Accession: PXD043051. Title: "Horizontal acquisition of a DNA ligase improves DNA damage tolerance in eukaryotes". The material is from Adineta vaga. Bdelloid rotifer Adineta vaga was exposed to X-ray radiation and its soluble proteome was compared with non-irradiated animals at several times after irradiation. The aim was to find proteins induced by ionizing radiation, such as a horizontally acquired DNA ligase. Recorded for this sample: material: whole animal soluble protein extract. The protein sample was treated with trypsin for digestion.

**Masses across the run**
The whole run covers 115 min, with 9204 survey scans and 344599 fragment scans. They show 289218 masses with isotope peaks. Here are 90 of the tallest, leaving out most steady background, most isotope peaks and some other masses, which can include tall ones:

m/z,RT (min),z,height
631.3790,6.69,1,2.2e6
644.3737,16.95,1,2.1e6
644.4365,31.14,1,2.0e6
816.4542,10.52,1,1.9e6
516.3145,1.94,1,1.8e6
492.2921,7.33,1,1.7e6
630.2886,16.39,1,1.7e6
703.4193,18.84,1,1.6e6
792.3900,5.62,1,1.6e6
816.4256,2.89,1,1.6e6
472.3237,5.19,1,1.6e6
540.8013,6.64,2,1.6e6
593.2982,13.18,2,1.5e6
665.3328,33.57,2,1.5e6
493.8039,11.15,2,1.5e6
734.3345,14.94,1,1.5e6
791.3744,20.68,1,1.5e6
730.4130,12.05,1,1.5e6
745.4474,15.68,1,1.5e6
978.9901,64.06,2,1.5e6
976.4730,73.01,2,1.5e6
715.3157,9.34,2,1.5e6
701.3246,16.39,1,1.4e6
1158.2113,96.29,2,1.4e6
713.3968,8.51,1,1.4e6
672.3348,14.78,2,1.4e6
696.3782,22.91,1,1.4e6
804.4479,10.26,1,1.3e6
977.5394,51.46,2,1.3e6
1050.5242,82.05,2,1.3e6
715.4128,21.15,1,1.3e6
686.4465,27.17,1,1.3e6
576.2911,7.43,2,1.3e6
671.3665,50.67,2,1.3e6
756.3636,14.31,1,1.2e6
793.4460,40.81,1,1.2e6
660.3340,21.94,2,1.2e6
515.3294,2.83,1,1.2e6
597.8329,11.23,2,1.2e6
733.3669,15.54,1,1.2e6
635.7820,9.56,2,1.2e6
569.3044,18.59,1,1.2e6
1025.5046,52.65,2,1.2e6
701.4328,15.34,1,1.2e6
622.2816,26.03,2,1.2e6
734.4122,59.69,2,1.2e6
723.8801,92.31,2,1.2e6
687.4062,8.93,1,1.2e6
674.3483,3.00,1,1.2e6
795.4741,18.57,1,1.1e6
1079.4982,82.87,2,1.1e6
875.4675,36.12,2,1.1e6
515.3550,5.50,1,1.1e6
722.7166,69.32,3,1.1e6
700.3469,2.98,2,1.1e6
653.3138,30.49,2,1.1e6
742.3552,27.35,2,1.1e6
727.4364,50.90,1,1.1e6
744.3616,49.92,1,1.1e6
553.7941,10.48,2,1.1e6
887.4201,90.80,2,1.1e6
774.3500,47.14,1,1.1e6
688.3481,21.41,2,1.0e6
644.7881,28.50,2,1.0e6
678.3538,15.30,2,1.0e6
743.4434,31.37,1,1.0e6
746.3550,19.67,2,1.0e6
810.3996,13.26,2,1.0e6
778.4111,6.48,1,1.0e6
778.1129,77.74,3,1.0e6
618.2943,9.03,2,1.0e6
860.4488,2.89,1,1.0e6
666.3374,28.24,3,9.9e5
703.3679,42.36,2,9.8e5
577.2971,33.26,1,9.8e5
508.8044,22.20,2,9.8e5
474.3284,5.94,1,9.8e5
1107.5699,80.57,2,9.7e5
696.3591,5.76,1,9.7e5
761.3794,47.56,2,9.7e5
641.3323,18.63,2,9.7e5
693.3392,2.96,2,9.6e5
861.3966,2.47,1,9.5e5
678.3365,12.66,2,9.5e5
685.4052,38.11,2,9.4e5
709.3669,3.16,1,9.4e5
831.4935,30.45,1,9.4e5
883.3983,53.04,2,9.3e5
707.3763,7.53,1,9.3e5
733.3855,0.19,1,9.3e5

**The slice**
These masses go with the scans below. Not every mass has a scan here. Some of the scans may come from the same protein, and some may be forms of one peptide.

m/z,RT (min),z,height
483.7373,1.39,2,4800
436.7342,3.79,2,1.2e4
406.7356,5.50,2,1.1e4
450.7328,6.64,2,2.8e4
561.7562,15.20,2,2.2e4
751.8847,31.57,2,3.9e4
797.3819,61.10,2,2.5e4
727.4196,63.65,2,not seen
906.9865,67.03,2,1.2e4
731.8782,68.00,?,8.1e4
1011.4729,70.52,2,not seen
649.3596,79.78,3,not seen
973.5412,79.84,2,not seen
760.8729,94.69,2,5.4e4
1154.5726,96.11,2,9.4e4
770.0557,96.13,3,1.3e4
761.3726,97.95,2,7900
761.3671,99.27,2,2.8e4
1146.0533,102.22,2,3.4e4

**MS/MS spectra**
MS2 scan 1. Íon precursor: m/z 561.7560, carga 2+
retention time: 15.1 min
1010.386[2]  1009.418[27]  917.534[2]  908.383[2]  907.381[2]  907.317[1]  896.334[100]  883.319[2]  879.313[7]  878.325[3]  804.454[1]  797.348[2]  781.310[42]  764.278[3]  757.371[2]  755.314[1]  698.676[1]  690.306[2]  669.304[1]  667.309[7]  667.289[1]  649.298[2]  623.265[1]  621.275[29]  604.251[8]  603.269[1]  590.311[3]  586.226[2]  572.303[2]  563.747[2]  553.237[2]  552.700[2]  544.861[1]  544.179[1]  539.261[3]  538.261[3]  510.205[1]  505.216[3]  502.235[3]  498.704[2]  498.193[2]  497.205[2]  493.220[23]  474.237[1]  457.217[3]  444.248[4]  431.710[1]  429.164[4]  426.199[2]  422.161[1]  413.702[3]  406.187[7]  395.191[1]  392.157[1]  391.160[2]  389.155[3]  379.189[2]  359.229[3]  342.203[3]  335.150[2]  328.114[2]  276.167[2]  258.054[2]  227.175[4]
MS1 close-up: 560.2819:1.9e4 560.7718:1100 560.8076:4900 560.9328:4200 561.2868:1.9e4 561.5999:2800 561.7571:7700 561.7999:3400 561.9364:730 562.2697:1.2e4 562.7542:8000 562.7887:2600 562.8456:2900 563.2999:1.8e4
Ranking: {"ILDC[Carbamidomethyl]QSAC[Carbamidomethyl]R": "99%"}
Peak identities: 896.334: y7 | 781.310: y6 | 621.275: y5 | 1009.418: y8 | 493.220: y4 | 604.251: y5-NH3 | 406.187: y3 | 879.313: y7-NH3 | 227.175: b2 | 389.155: y3-NH3 | 878.325: y7-H2O | 764.278: y6-NH3 | 505.216: y8^2 | 342.203: b3 | 502.235: b4 | 391.160: y6^2 | 335.150: y2 | 553.237: prec-NH3^2 | 603.269: y5-H2O | 474.237: a4

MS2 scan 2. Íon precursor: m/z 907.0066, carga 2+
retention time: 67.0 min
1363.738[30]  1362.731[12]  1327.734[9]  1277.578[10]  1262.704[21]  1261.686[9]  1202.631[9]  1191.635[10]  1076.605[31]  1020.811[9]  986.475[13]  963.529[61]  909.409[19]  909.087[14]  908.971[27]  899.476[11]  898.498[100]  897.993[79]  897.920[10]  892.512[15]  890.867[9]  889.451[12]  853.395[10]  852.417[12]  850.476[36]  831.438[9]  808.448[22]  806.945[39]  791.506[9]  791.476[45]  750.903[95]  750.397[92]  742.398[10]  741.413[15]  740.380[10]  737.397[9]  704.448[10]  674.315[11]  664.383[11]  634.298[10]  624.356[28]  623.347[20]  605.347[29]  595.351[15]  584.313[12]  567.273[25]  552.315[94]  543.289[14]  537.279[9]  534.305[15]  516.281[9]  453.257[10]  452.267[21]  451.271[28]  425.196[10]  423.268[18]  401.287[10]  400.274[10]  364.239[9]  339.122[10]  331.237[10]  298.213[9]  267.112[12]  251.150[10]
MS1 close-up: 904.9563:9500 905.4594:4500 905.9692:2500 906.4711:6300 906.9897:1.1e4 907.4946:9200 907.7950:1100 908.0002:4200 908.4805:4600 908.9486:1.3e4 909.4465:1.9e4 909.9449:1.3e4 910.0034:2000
Ranking: {"SILHTANLGDSGFVIIR": "99%"}
Peak identities: 898.498: prec-NH3^2 | 750.903: y14^2 13C | 552.315: b5 | 750.397: y14^2 | 897.993: prec-H2O^2 | 963.529: y9 | 791.476: y7 | 806.945: y15^2 | 850.476: b8 | 1076.605: y10 | 605.347: b6-H2O | 451.271: b4 | 623.347: b6 | 423.268: a4 | 534.305: b5-H2O | 1362.731: y13 | 401.287: y3 | 251.150: int(LH) | 704.448: y6 | 737.397: b7 | 1261.686: y12

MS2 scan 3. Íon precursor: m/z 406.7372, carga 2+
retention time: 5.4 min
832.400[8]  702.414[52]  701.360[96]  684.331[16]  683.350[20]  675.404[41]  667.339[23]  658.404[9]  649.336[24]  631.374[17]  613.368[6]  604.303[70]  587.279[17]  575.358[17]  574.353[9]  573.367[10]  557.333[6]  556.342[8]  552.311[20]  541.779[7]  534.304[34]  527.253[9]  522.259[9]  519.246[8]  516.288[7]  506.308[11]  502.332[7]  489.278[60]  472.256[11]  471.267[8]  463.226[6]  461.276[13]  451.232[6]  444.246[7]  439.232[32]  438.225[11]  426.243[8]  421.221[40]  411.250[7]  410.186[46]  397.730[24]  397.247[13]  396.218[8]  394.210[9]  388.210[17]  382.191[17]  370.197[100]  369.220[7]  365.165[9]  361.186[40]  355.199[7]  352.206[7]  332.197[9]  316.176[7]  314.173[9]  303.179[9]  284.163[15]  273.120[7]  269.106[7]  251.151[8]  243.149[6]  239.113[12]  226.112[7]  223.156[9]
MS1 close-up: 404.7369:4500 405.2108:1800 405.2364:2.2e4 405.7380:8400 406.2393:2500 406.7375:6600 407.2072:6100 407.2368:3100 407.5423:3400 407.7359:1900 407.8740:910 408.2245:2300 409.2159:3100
Ranking: {"HTISLNK": "30%", "HTLSINK": "30%", "HTLSLNK": "30%"}
I/L variants: identical fragment masses.
Peak identities (first sequence): 675.404: y6 | 421.221: b4-H2O | 534.304: b5-H2O | 439.232: b4 | 649.336: b6-NH3 | 397.730: prec-H2O^2 | 552.311: b5 | 461.276: y4 | 239.113: b2 | 574.353: y5 | 556.342: y5-H2O | 444.246: y4-NH3 | 557.333: y5-NH3
Probable second peptide in the scan: HLHMPDKADR [z=3] - 251.151: b2 | 388.210: b3 | 489.278: y4 | 519.246: b4 | 604.303: y5 | 701.360: y6 | 832.400: y7

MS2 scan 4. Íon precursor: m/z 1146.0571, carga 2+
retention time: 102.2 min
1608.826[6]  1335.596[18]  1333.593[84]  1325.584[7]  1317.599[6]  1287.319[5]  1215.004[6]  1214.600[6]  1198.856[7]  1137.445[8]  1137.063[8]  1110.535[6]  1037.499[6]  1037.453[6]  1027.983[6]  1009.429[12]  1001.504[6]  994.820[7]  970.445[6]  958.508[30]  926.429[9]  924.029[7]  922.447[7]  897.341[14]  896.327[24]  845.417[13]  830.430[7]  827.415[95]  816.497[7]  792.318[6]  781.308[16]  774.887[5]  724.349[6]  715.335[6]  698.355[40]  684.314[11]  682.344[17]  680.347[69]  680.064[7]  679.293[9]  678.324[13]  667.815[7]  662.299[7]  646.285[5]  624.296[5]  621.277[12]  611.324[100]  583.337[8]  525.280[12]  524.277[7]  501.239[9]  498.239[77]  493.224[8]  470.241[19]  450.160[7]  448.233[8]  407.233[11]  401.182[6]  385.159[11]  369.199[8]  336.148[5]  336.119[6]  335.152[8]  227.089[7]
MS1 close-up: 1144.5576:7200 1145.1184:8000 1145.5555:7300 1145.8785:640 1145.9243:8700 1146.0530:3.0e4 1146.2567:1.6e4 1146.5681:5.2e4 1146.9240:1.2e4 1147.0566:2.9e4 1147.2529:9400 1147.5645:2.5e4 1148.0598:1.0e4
Against scan 1, the neutral mass is about 1168.60 Da heavier. Recurring here: scan 1's y2, y4, y5, y6, y7 and y8.
Ranking: {"[Gln->pyro-Glu]-QLC[Carbamidomethyl]IISFLPNILDC[Carbamidomethyl]QSAC[Carbamidomethyl]R": "99%"}
Peak identities: 611.324: b5 | 827.415: b7-H2O | 1333.593: y11 | 498.239: b4 | 680.347: b6-H2O | 698.355: b6 | 958.508: b8 | 896.327: y7 | 470.241: a4 | 781.308: y6 | 845.417: b7 | 1009.429: y8 | 621.277: y5 | 385.159: b3 | 335.152: y2 | 493.224: y4 | 1137.063: prec-H2O^2 | 715.335: y12-NH3^2

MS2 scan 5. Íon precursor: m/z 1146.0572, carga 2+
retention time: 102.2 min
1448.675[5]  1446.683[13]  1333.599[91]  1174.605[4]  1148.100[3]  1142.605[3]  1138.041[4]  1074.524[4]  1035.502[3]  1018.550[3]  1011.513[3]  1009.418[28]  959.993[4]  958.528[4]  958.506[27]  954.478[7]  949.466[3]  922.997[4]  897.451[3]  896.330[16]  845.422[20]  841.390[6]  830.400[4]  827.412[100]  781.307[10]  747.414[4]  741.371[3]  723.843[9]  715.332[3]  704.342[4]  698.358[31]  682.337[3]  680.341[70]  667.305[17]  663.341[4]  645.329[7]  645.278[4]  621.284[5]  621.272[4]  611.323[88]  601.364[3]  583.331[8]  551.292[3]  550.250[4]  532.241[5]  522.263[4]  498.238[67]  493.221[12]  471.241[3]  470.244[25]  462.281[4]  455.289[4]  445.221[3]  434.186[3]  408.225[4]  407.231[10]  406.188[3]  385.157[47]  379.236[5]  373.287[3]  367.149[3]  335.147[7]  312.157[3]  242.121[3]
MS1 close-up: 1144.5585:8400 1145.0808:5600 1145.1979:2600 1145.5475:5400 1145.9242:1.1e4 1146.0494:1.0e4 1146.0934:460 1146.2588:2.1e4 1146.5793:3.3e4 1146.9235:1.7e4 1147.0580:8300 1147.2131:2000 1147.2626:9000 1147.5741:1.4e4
Same precursor as scan 4 and at about the same time. The peaks in common include scan 4's b8, y2, y4, y5, y6, y7, y8 and y11.
Ranking: {"[Gln->pyro-Glu]-QLC[Carbamidomethyl]IISFLPNILDC[Carbamidomethyl]QSAC[Carbamidomethyl]R": "99%"}
Peak identities: 827.412: b7-H2O | 1333.599: y11 | 611.323: b5 | 680.341: b6-H2O | 498.238: b4 | 385.157: b3 | 698.358: b6 | 1009.418: y8 | 958.506: b8 | 470.244: a4 | 845.422: b7 | 667.305: y11^2 | 896.330: y7 | 1446.683: y12 | 493.221: y4 | 781.307: y6 | 723.843: y12^2 | 583.331: a5 | 335.147: y2 | 621.272: y5 | 367.149: b3-H2O | 897.451: y15^2 | 715.332: y12-NH3^2 | 406.188: y3

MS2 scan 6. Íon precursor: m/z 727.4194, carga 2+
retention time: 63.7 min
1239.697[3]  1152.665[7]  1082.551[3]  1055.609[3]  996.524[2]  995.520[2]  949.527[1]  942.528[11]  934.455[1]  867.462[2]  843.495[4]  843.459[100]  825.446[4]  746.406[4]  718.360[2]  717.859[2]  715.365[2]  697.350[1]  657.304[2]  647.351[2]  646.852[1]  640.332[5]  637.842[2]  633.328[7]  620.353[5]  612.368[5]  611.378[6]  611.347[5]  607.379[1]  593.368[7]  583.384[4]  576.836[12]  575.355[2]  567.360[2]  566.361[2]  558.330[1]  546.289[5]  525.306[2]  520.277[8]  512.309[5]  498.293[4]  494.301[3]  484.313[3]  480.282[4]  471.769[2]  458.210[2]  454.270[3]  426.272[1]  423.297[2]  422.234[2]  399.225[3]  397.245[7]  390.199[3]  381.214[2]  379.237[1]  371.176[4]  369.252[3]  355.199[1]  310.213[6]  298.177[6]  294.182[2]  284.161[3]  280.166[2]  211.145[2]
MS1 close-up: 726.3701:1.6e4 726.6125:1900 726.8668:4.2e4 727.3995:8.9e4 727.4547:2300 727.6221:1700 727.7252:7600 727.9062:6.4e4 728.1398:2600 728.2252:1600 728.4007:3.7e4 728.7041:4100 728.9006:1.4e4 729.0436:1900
Ranking: {"LTSPLVPLSGVADGK": "99%"}
Peak identities: 843.459: y9 | 576.836: y12^2 | 942.528: y10 | 593.368: b6-H2O | 397.245: int(SPLV) | 1152.665: y12 | 611.378: b6 | 298.177: int(SPL) | 310.213: int(PLV) | 546.289: y6 | 611.347: y13-H2O^2 | 512.309: b5 | 620.353: y13^2 | 825.446: y9-H2O | 746.406: y8 | 583.384: a6 | 484.313: a5 | 284.161: b3-H2O | 1239.697: y13 | 390.199: y4 | 454.270: int(PLSGV) | 399.225: b4 | 494.301: b5-H2O | 1055.609: y11 | 280.166: int(SPL-H2O) | 423.297: int(LVPL) | 211.145: int(PL) | 422.234: y9^2 | 381.214: b4-H2O | 471.769: y10^2 | 525.306: int(PLSGVA) | 607.379: int(PLVPLS) | 355.199: int(PLSG)

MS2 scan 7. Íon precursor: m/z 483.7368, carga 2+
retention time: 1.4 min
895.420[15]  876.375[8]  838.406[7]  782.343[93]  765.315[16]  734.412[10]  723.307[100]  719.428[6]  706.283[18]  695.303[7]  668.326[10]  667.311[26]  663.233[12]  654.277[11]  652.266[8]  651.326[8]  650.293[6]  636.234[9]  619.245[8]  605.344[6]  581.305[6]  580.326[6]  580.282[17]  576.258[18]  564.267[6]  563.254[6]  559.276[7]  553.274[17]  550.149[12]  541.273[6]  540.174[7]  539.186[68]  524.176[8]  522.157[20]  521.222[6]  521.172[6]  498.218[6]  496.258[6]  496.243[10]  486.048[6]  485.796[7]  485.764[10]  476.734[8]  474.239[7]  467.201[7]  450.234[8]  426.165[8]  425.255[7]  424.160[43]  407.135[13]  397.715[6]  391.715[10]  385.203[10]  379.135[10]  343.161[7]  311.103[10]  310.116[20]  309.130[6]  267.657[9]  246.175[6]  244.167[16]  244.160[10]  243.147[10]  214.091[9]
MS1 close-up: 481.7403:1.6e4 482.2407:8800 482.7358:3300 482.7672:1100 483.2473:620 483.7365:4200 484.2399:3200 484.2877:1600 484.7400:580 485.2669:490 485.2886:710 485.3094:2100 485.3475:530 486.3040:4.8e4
Ranking: {"ALDNGHDPK": "99%"}
Peak identities: 723.307: b7 | 782.343: y7 | 424.160: int(DNGH) | 667.311: y6 | 310.116: int(GHD) | 706.283: b7-NH3 | 553.274: y5 | 244.167: y2 | 765.315: y7-NH3 | 895.420: y8 | 343.161: int(LDN) | 309.130: int(NGH) | 496.258: y4 | 650.293: y6-NH3

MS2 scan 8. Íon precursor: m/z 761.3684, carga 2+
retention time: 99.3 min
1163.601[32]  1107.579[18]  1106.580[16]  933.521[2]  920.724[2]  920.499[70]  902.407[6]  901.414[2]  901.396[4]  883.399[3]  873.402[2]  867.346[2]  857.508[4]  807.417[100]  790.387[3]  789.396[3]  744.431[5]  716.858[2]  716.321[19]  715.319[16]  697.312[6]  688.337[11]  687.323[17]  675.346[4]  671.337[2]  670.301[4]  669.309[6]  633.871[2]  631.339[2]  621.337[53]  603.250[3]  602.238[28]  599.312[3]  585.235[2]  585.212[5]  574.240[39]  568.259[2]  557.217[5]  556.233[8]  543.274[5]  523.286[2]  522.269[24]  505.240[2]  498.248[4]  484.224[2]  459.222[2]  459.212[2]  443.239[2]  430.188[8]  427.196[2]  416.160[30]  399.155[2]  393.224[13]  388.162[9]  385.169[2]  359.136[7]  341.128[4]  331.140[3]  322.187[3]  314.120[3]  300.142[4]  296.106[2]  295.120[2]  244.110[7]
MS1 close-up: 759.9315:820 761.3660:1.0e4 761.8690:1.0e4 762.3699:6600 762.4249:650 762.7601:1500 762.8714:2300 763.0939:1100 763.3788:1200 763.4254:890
Ranking: {"N[Deamidated]GWGWLWVEAFR": "99%"}
Peak identities: 807.417: y6 | 920.499: y7 | 621.337: y5 | 574.240: a5 | 1163.601: y9 | 416.160: b4 | 602.238: b5 | 522.269: y4 | 1107.579: y8 13C | 687.323: a6 | 715.319: b6 | 1106.580: y8 | 393.224: y3 | 388.162: a4 | 430.188: int(WGW) | 359.136: b3 | 244.110: int(GW) | 697.312: b6-H2O | 543.274: int(WGWL) | 585.212: b5-NH3 | 675.346: y10^2 | 341.128: b3-H2O | 901.396: b7 | 322.187: y2 | 331.140: a3 | 789.396: y6-H2O | 883.399: b7-H2O | 790.387: y6-NH3 | 505.240: y4-NH3 | 873.402: a7

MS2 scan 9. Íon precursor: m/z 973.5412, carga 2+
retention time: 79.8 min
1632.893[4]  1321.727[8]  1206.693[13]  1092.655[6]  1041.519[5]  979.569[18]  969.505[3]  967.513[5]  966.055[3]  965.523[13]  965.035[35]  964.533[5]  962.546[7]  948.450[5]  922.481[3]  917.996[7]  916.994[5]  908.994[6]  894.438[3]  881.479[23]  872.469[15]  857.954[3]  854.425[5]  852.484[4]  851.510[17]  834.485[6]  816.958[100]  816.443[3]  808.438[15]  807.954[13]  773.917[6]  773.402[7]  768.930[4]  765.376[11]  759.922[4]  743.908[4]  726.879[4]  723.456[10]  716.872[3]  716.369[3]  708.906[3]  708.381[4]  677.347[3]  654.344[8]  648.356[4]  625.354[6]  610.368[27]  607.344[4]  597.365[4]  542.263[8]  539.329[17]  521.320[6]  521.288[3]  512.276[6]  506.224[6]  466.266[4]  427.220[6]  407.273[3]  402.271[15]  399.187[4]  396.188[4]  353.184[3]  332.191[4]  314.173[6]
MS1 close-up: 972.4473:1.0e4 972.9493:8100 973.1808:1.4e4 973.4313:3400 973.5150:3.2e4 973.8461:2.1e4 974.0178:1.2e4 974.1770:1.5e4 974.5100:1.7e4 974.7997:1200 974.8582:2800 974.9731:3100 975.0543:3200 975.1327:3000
Ranking: {"LAEPTLDNLQQIAHALAK": "99%"}
Peak identities: 816.958: y15^2 | 965.035: prec-NH3^2 | 610.368: y6 | 881.479: y16^2 | 979.569: y9 | 851.510: y8 | 539.329: y5 | 402.271: y4 | 808.438: b15^2 | 872.469: y16-H2O^2 | 1206.693: y11 | 807.954: y15-H2O^2 | 723.456: y7 | 654.344: int(PTLDNL) | 1321.727: y12 | 962.546: y9-NH3 | 625.354: b6 | 427.220: int(PTLD) | 834.485: y8-NH3 | 314.173: b3 | 1092.655: y10 | 512.276: b5 | 964.533: prec-H2O^2 | 854.425: b8 | 916.994: y17^2 | 967.513: b9 | 399.187: int(AEPT) | 1632.893: y15 | 597.365: a6 | 759.922: y14-NH3^2 | 607.344: b6-H2O | 708.906: y13-H2O^2

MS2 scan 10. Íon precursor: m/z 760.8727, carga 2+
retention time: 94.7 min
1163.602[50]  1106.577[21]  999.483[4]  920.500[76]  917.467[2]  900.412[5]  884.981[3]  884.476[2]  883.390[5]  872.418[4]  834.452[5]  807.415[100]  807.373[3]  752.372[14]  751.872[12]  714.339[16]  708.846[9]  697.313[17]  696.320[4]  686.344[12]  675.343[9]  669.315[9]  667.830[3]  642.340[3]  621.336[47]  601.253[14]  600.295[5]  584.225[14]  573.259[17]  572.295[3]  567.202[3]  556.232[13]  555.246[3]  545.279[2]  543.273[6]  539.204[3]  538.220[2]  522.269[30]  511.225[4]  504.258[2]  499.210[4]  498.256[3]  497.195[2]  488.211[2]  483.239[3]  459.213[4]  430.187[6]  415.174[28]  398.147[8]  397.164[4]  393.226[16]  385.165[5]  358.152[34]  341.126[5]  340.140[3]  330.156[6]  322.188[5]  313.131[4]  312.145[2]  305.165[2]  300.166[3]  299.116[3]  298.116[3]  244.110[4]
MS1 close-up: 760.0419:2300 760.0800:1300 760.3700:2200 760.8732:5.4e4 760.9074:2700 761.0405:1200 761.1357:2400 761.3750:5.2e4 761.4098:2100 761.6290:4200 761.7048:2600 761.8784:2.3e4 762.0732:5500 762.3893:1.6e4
Against scan 8, the neutral mass is about 0.99 Da lighter. Shared peaks include that scan's y3, y4, y5, y6, y7, y8, y9 and y10^2. Shifted by that mass: that scan's b3 to 358.152, b4 to 415.174, b5 to 601.253, b6 to 714.339, b7 to 900.412.
Ranking: {"NGWGWLWVEAFR": "99%"}
Peak identities: 807.415: y6 | 920.500: y7 | 1163.602: y9 | 621.336: y5 | 358.152: b3 | 522.269: y4 | 415.174: b4 | 1106.577: y8 | 697.313: b6-NH3 | 573.259: a5 | 714.339: b6 | 393.226: y3 | 584.225: b5-NH3 | 752.372: prec-H2O^2 13C | 601.253: b5 | 751.872: prec-H2O^2 | 686.344: a6 | 675.343: y10^2 | 398.147: b4-NH3 | 330.156: a3 | 543.273: int(WGWL) | 430.187: int(WGW) | 322.188: y2 | 883.390: b7-NH3 | 341.126: b3-NH3 | 900.412: b7 | 872.418: a7 | 397.164: b4-H2O | 244.110: int(GW) | 999.483: b8 | 696.320: b6-H2O | 340.140: b3-H2O | 305.165: y2-NH3 | 504.258: y4-H2O | 545.279: y8-NH3^2

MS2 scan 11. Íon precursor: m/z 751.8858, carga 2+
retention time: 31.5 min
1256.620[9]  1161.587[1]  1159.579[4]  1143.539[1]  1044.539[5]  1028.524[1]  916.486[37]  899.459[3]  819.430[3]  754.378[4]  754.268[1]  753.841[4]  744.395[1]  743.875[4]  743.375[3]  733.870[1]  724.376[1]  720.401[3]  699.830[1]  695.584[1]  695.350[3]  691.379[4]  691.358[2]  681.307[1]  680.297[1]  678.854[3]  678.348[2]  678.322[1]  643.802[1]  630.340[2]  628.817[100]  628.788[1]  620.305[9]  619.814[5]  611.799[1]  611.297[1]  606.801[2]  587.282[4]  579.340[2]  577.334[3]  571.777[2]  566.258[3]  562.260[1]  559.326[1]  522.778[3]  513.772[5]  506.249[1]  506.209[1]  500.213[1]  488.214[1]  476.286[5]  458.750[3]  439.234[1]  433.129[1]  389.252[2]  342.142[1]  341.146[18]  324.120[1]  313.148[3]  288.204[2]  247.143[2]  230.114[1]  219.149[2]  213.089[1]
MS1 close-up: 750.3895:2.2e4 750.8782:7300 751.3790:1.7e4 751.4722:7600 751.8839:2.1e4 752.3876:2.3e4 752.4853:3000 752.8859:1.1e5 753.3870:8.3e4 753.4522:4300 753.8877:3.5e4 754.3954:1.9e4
Ranking: unknown

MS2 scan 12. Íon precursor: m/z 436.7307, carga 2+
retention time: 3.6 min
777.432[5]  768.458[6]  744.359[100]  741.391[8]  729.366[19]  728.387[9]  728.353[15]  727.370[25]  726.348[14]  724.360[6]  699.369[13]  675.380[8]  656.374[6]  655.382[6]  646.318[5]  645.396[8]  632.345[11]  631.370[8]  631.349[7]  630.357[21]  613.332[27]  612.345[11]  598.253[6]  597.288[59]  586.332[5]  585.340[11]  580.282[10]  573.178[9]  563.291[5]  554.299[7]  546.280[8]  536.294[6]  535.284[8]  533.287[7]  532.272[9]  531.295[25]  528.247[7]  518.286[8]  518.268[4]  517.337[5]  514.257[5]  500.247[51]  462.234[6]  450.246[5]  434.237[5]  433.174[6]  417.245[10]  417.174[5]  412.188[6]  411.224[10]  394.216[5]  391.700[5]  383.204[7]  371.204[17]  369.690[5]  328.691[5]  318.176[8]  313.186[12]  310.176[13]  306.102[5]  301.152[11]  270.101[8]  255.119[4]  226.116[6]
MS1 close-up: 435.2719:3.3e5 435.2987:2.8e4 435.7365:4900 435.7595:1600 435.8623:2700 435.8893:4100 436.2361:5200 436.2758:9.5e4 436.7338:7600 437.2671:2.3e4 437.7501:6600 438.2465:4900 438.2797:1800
Ranking: {"KFGETYK": "50%"}
Peak identities: 744.359: y6 | 597.288: y5 | 726.348: b6 | 310.176: y2 | 411.224: y3 | 535.284: a5 | 462.234: b4 | 434.237: a4 | 563.291: b5

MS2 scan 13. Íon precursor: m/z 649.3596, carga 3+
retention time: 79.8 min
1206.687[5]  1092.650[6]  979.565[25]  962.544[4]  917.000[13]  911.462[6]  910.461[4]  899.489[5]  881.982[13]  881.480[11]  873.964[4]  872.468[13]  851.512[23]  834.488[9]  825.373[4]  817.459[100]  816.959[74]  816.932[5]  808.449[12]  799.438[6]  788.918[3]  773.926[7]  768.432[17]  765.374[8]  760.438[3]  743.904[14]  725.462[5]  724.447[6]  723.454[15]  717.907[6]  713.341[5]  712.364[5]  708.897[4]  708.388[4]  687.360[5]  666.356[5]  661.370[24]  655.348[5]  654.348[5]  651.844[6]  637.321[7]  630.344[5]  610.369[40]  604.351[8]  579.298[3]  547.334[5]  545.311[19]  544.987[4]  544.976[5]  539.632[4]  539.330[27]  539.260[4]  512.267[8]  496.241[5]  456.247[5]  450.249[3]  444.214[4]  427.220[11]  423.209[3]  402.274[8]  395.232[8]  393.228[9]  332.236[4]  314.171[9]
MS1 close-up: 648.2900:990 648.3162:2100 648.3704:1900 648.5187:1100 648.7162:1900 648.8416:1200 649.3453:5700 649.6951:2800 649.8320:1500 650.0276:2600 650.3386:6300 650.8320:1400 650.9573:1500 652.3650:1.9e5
Same neutral mass as scan 9, at another charge and at about the same time. Shared peaks include that scan's y7, y8, y9, y10, y11, y15^2, y16^2 and y17^2.
Ranking: {"LAEPTLDNLQQIAHALAK": "99%"}
Peak identities: 817.459: y15^2 13C | 816.959: y15^2 | 610.369: y6 | 539.330: y5 | 979.565: y9 | 661.370: y12^2 | 851.512: y8 | 768.432: y14^2 | 723.454: y7 | 881.982: y16^2 13C | 872.468: y16-H2O^2 | 917.000: y17^2 | 808.449: y15-NH3^2 | 427.220: int(PTLD) | 881.480: y16^2 | 314.171: b3 | 834.488: y8-NH3 | 393.228: int(IAHA) | 402.274: y4 | 512.267: b5 | 717.907: y13^2 | 1092.650: y10 | 544.976: y15^3 | 1206.687: y11 | 456.247: int(LDNL) | 654.348: int(PTLDNL) | 708.897: y13-H2O^2 | 962.544: y9-NH3 | 450.249: int(QIAH)

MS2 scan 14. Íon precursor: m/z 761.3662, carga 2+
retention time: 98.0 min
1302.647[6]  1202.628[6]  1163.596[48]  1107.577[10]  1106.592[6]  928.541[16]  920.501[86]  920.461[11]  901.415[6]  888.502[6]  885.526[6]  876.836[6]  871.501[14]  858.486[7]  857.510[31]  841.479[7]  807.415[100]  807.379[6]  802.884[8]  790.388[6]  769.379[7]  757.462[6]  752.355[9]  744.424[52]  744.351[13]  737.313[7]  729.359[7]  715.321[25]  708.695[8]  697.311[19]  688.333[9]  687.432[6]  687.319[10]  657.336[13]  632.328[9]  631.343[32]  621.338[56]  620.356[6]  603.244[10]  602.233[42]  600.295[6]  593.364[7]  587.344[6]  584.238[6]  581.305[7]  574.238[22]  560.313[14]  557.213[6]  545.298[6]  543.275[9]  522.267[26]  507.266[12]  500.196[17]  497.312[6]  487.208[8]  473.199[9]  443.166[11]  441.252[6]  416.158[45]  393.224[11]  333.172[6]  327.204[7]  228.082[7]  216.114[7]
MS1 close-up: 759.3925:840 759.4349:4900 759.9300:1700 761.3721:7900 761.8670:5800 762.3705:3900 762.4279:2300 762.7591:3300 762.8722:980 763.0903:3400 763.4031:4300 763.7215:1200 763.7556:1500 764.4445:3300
Same precursor as scan 8. Shared peaks include that scan's b6, y3, y4, y5, y6, y7, y8 and y9.
Ranking: {"N[Deamidated]GWGWLWVEAFR": "98%"}
Peak identities: 807.415: y6 | 920.501: y7 | 621.338: y5 | 1163.596: y9 | 416.158: b4 | 602.233: b5 | 522.267: y4 | 715.321: b6 | 574.238: a5 | 697.311: b6-H2O | 393.224: y3 | 752.355: prec-H2O^2 | 543.275: int(WGWL) | 487.208: int(GWGW) | 790.388: y6-NH3 | 1106.592: y8

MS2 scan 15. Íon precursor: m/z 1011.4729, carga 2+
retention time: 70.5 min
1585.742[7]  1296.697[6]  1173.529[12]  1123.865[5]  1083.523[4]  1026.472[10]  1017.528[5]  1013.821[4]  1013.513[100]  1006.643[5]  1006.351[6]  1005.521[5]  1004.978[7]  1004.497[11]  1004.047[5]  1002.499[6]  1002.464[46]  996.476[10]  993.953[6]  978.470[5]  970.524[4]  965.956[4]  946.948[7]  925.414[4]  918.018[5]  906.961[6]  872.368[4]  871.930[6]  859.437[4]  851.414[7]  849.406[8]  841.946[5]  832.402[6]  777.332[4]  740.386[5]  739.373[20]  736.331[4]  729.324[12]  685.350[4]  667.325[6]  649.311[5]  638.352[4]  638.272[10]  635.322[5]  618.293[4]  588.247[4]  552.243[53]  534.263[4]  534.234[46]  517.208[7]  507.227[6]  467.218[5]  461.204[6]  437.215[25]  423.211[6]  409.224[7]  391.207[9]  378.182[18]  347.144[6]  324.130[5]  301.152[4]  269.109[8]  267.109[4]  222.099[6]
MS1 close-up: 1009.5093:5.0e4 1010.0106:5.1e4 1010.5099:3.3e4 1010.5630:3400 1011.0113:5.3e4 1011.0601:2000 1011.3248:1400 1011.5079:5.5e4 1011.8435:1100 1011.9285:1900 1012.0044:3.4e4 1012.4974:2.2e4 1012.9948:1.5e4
Ranking: unassigned

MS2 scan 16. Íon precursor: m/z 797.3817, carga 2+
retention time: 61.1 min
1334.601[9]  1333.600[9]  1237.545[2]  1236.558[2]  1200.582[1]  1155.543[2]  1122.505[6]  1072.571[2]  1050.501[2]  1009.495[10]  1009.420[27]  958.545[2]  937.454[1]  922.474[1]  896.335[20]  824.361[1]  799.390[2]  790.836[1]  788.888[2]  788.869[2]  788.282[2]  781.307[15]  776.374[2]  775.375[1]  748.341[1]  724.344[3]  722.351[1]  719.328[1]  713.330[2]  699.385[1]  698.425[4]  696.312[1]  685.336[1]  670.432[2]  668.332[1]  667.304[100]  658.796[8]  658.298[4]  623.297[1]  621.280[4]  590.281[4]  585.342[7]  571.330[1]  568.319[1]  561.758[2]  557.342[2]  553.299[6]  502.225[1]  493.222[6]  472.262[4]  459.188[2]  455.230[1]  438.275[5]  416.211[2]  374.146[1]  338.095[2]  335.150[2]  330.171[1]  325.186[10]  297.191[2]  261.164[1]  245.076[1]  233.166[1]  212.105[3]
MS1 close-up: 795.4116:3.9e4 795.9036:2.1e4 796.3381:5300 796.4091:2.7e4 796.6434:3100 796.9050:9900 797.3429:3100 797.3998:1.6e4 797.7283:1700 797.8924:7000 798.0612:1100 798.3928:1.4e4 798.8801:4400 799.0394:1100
Against scan 1, the neutral mass is about 471.25 Da heavier. Shared peaks include scan 1's y2, y4, y5, y6, y7 and y8. Shifted by that mass: that scan's b2 to 698.425 (b6 here).
Ranking: {"FLPNILDC[Carbamidomethyl]QSAC[Carbamidomethyl]R": "99%"}
Peak identities: 667.304: y11^2 | 1009.420: y8 | 896.335: y7 | 781.307: y6 | 325.186: int(LPN) | 1334.601: y11 13C | 1333.600: y11 | 658.796: y11-NH3^2 | 585.342: b5 | 553.299: int(PNILD) | 1122.505: y9 | 493.222: y4 | 438.275: int(LPNI) | 472.262: b4 | 621.280: y5 | 698.425: b6 | 658.298: y11-H2O^2 | 212.105: int(PN) | 788.869: prec-NH3^2 | 713.330: int(PNILDC[Carbamidomethyl]) | 335.150: y2 | 670.432: a6 | 1236.558: y10 | 561.758: y9^2 | 557.342: a5 | 455.230: b4-NH3 | 261.164: b2 | 568.319: b5-NH3 | 233.166: a2

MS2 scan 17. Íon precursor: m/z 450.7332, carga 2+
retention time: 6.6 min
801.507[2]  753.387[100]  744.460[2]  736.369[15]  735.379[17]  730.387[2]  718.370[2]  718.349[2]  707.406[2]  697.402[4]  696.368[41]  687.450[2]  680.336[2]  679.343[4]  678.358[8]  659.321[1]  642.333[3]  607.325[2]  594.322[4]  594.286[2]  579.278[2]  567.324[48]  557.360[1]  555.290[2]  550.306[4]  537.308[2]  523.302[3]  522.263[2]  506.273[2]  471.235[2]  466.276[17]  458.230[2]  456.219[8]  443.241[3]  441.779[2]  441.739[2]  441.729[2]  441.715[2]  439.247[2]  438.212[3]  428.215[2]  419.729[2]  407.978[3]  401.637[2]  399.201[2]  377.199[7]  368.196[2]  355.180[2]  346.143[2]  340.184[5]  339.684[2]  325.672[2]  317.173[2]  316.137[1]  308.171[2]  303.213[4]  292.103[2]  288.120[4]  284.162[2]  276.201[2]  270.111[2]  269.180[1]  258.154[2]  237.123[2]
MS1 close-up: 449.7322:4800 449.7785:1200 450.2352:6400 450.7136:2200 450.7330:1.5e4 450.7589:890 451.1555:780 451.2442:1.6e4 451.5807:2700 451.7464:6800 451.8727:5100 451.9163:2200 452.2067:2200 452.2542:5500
Ranking: {"FGETYKR": "99%"}
Peak identities: 753.387: y6 | 567.324: y4 | 696.368: y5 | 735.379: y6-H2O | 466.276: y3 | 678.358: y5-H2O | 377.199: y6^2 | 288.120: int(GET) | 303.213: y2 | 679.343: y5-NH3 | 368.196: y6-H2O^2 | 339.684: y5-H2O^2 | 441.729: prec-H2O^2

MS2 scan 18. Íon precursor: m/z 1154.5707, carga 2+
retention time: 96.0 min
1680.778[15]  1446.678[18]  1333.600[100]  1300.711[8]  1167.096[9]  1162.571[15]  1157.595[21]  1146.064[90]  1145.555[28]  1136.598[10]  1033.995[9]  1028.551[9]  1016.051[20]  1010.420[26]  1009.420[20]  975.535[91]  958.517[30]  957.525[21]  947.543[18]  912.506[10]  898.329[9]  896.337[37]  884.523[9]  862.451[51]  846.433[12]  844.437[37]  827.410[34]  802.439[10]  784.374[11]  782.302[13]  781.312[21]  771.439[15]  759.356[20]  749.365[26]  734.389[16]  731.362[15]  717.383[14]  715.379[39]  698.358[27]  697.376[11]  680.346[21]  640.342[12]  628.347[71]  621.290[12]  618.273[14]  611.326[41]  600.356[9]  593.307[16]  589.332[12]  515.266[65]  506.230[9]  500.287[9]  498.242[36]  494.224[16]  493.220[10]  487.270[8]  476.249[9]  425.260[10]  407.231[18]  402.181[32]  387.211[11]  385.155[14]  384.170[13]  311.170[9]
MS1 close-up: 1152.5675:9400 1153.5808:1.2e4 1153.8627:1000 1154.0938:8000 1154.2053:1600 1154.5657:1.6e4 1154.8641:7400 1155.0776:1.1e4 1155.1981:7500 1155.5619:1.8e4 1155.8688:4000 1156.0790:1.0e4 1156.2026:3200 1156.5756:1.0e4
Relative to scan 5, the neutral mass is about 17.03 Da heavier. Shared peaks include scan 5's y4, y6, y7, y8, y11 and y12. Shifted by that mass: that scan's b3 to 402.181, b4 to 515.266, b5 to 628.347, b6 to 715.379, b7 to 862.451.
Ranking: {"QLC[Carbamidomethyl]IISFLPNILDC[Carbamidomethyl]QSAC[Carbamidomethyl]R": "99%"}
Peak identities: 1333.600: y11 | 975.535: b8 | 1146.064: prec-NH3^2 | 628.347: b5 | 515.266: b4 | 862.451: b7 | 611.326: b5-NH3 | 715.379: b6 | 844.437: b7-H2O | 896.337: y7 | 498.242: b4-NH3 | 402.181: b3 | 1145.555: prec-H2O^2 | 698.358: b6-NH3 | 957.525: b8-H2O | 781.312: y6 | 1009.420: y8 | 947.543: a8 | 1446.678: y12 | 1680.778: y14 | 385.155: b3-NH3 | 384.170: b3-H2O | 697.376: b6-H2O | 493.220: y4 | 500.287: int(LC[Carbamidomethyl]II) | 1033.995: y17^2 | 600.356: a5 | 487.270: a4

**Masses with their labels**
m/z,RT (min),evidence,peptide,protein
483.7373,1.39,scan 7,ALDNGHDPK,protein disulfide-isomerase (A0A814U609)
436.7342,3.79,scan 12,KFGETYK (uncertain),"protein disulfide-isomerase (A0A814U609), if the peptide is right"
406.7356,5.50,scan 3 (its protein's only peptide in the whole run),HTISLNK (I or L uncertain),Eukaryotic translation initiation factor 4E type 3 (A0A816D9B4) (rests on one peptide)
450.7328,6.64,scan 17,FGETYKR,protein disulfide-isomerase (A0A814U609)
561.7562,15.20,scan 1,ILDC[Carbamidomethyl]QSAC[Carbamidomethyl]R,protein disulfide-isomerase (A0A814U609)
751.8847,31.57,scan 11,no label,-
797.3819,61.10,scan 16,FLPNILDC[Carbamidomethyl]QSAC[Carbamidomethyl]R,protein disulfide-isomerase (A0A814U609)
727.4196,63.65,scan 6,LTSPLVPLSGVADGK,protein disulfide-isomerase (A0A814U609)
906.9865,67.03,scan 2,SILHTANLGDSGFVIIR,protein disulfide-isomerase (A0A814U609)
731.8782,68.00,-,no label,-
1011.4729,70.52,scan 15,no label,-
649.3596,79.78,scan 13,LAEPTLDNLQQIAHALAK,protein disulfide-isomerase (A0A814U609)
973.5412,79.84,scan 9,LAEPTLDNLQQIAHALAK,protein disulfide-isomerase (A0A814U609)
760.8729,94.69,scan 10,NGWGWLWVEAFR,protein disulfide-isomerase (A0A814U609)
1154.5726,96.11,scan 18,QLC[Carbamidomethyl]IISFLPNILDC[Carbamidomethyl]QSAC[Carbamidomethyl]R,protein disulfide-isomerase (A0A814U609)
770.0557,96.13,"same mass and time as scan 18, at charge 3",QLC[Carbamidomethyl]IISFLPNILDC[Carbamidomethyl]QSAC[Carbamidomethyl]R,protein disulfide-isomerase (A0A814U609)
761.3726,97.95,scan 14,N[Deamidated]GWGWLWVEAFR,protein disulfide-isomerase (A0A814U609)
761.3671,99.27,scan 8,N[Deamidated]GWGWLWVEAFR,protein disulfide-isomerase (A0A814U609)
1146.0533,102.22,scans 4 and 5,[Gln->pyro-Glu]-QLC[Carbamidomethyl]IISFLPNILDC[Carbamidomethyl]QSAC[Carbamidomethyl]R,protein disulfide-isomerase (A0A814U609)

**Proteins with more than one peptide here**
- Scans 1, 2, 4, 5, 6, 7, 8, 9, 10, 13, 14, 16, 17 and 18: 9 peptides of protein disulfide-isomerase (EDS130_LOCUS23746, A0A814U609, Adineta ricciae). These scans cover residues 291-309, 319-337, 389-403, 676-692, 768-785 and 787-795 of its 832 residues. Scan 12 may belong here too.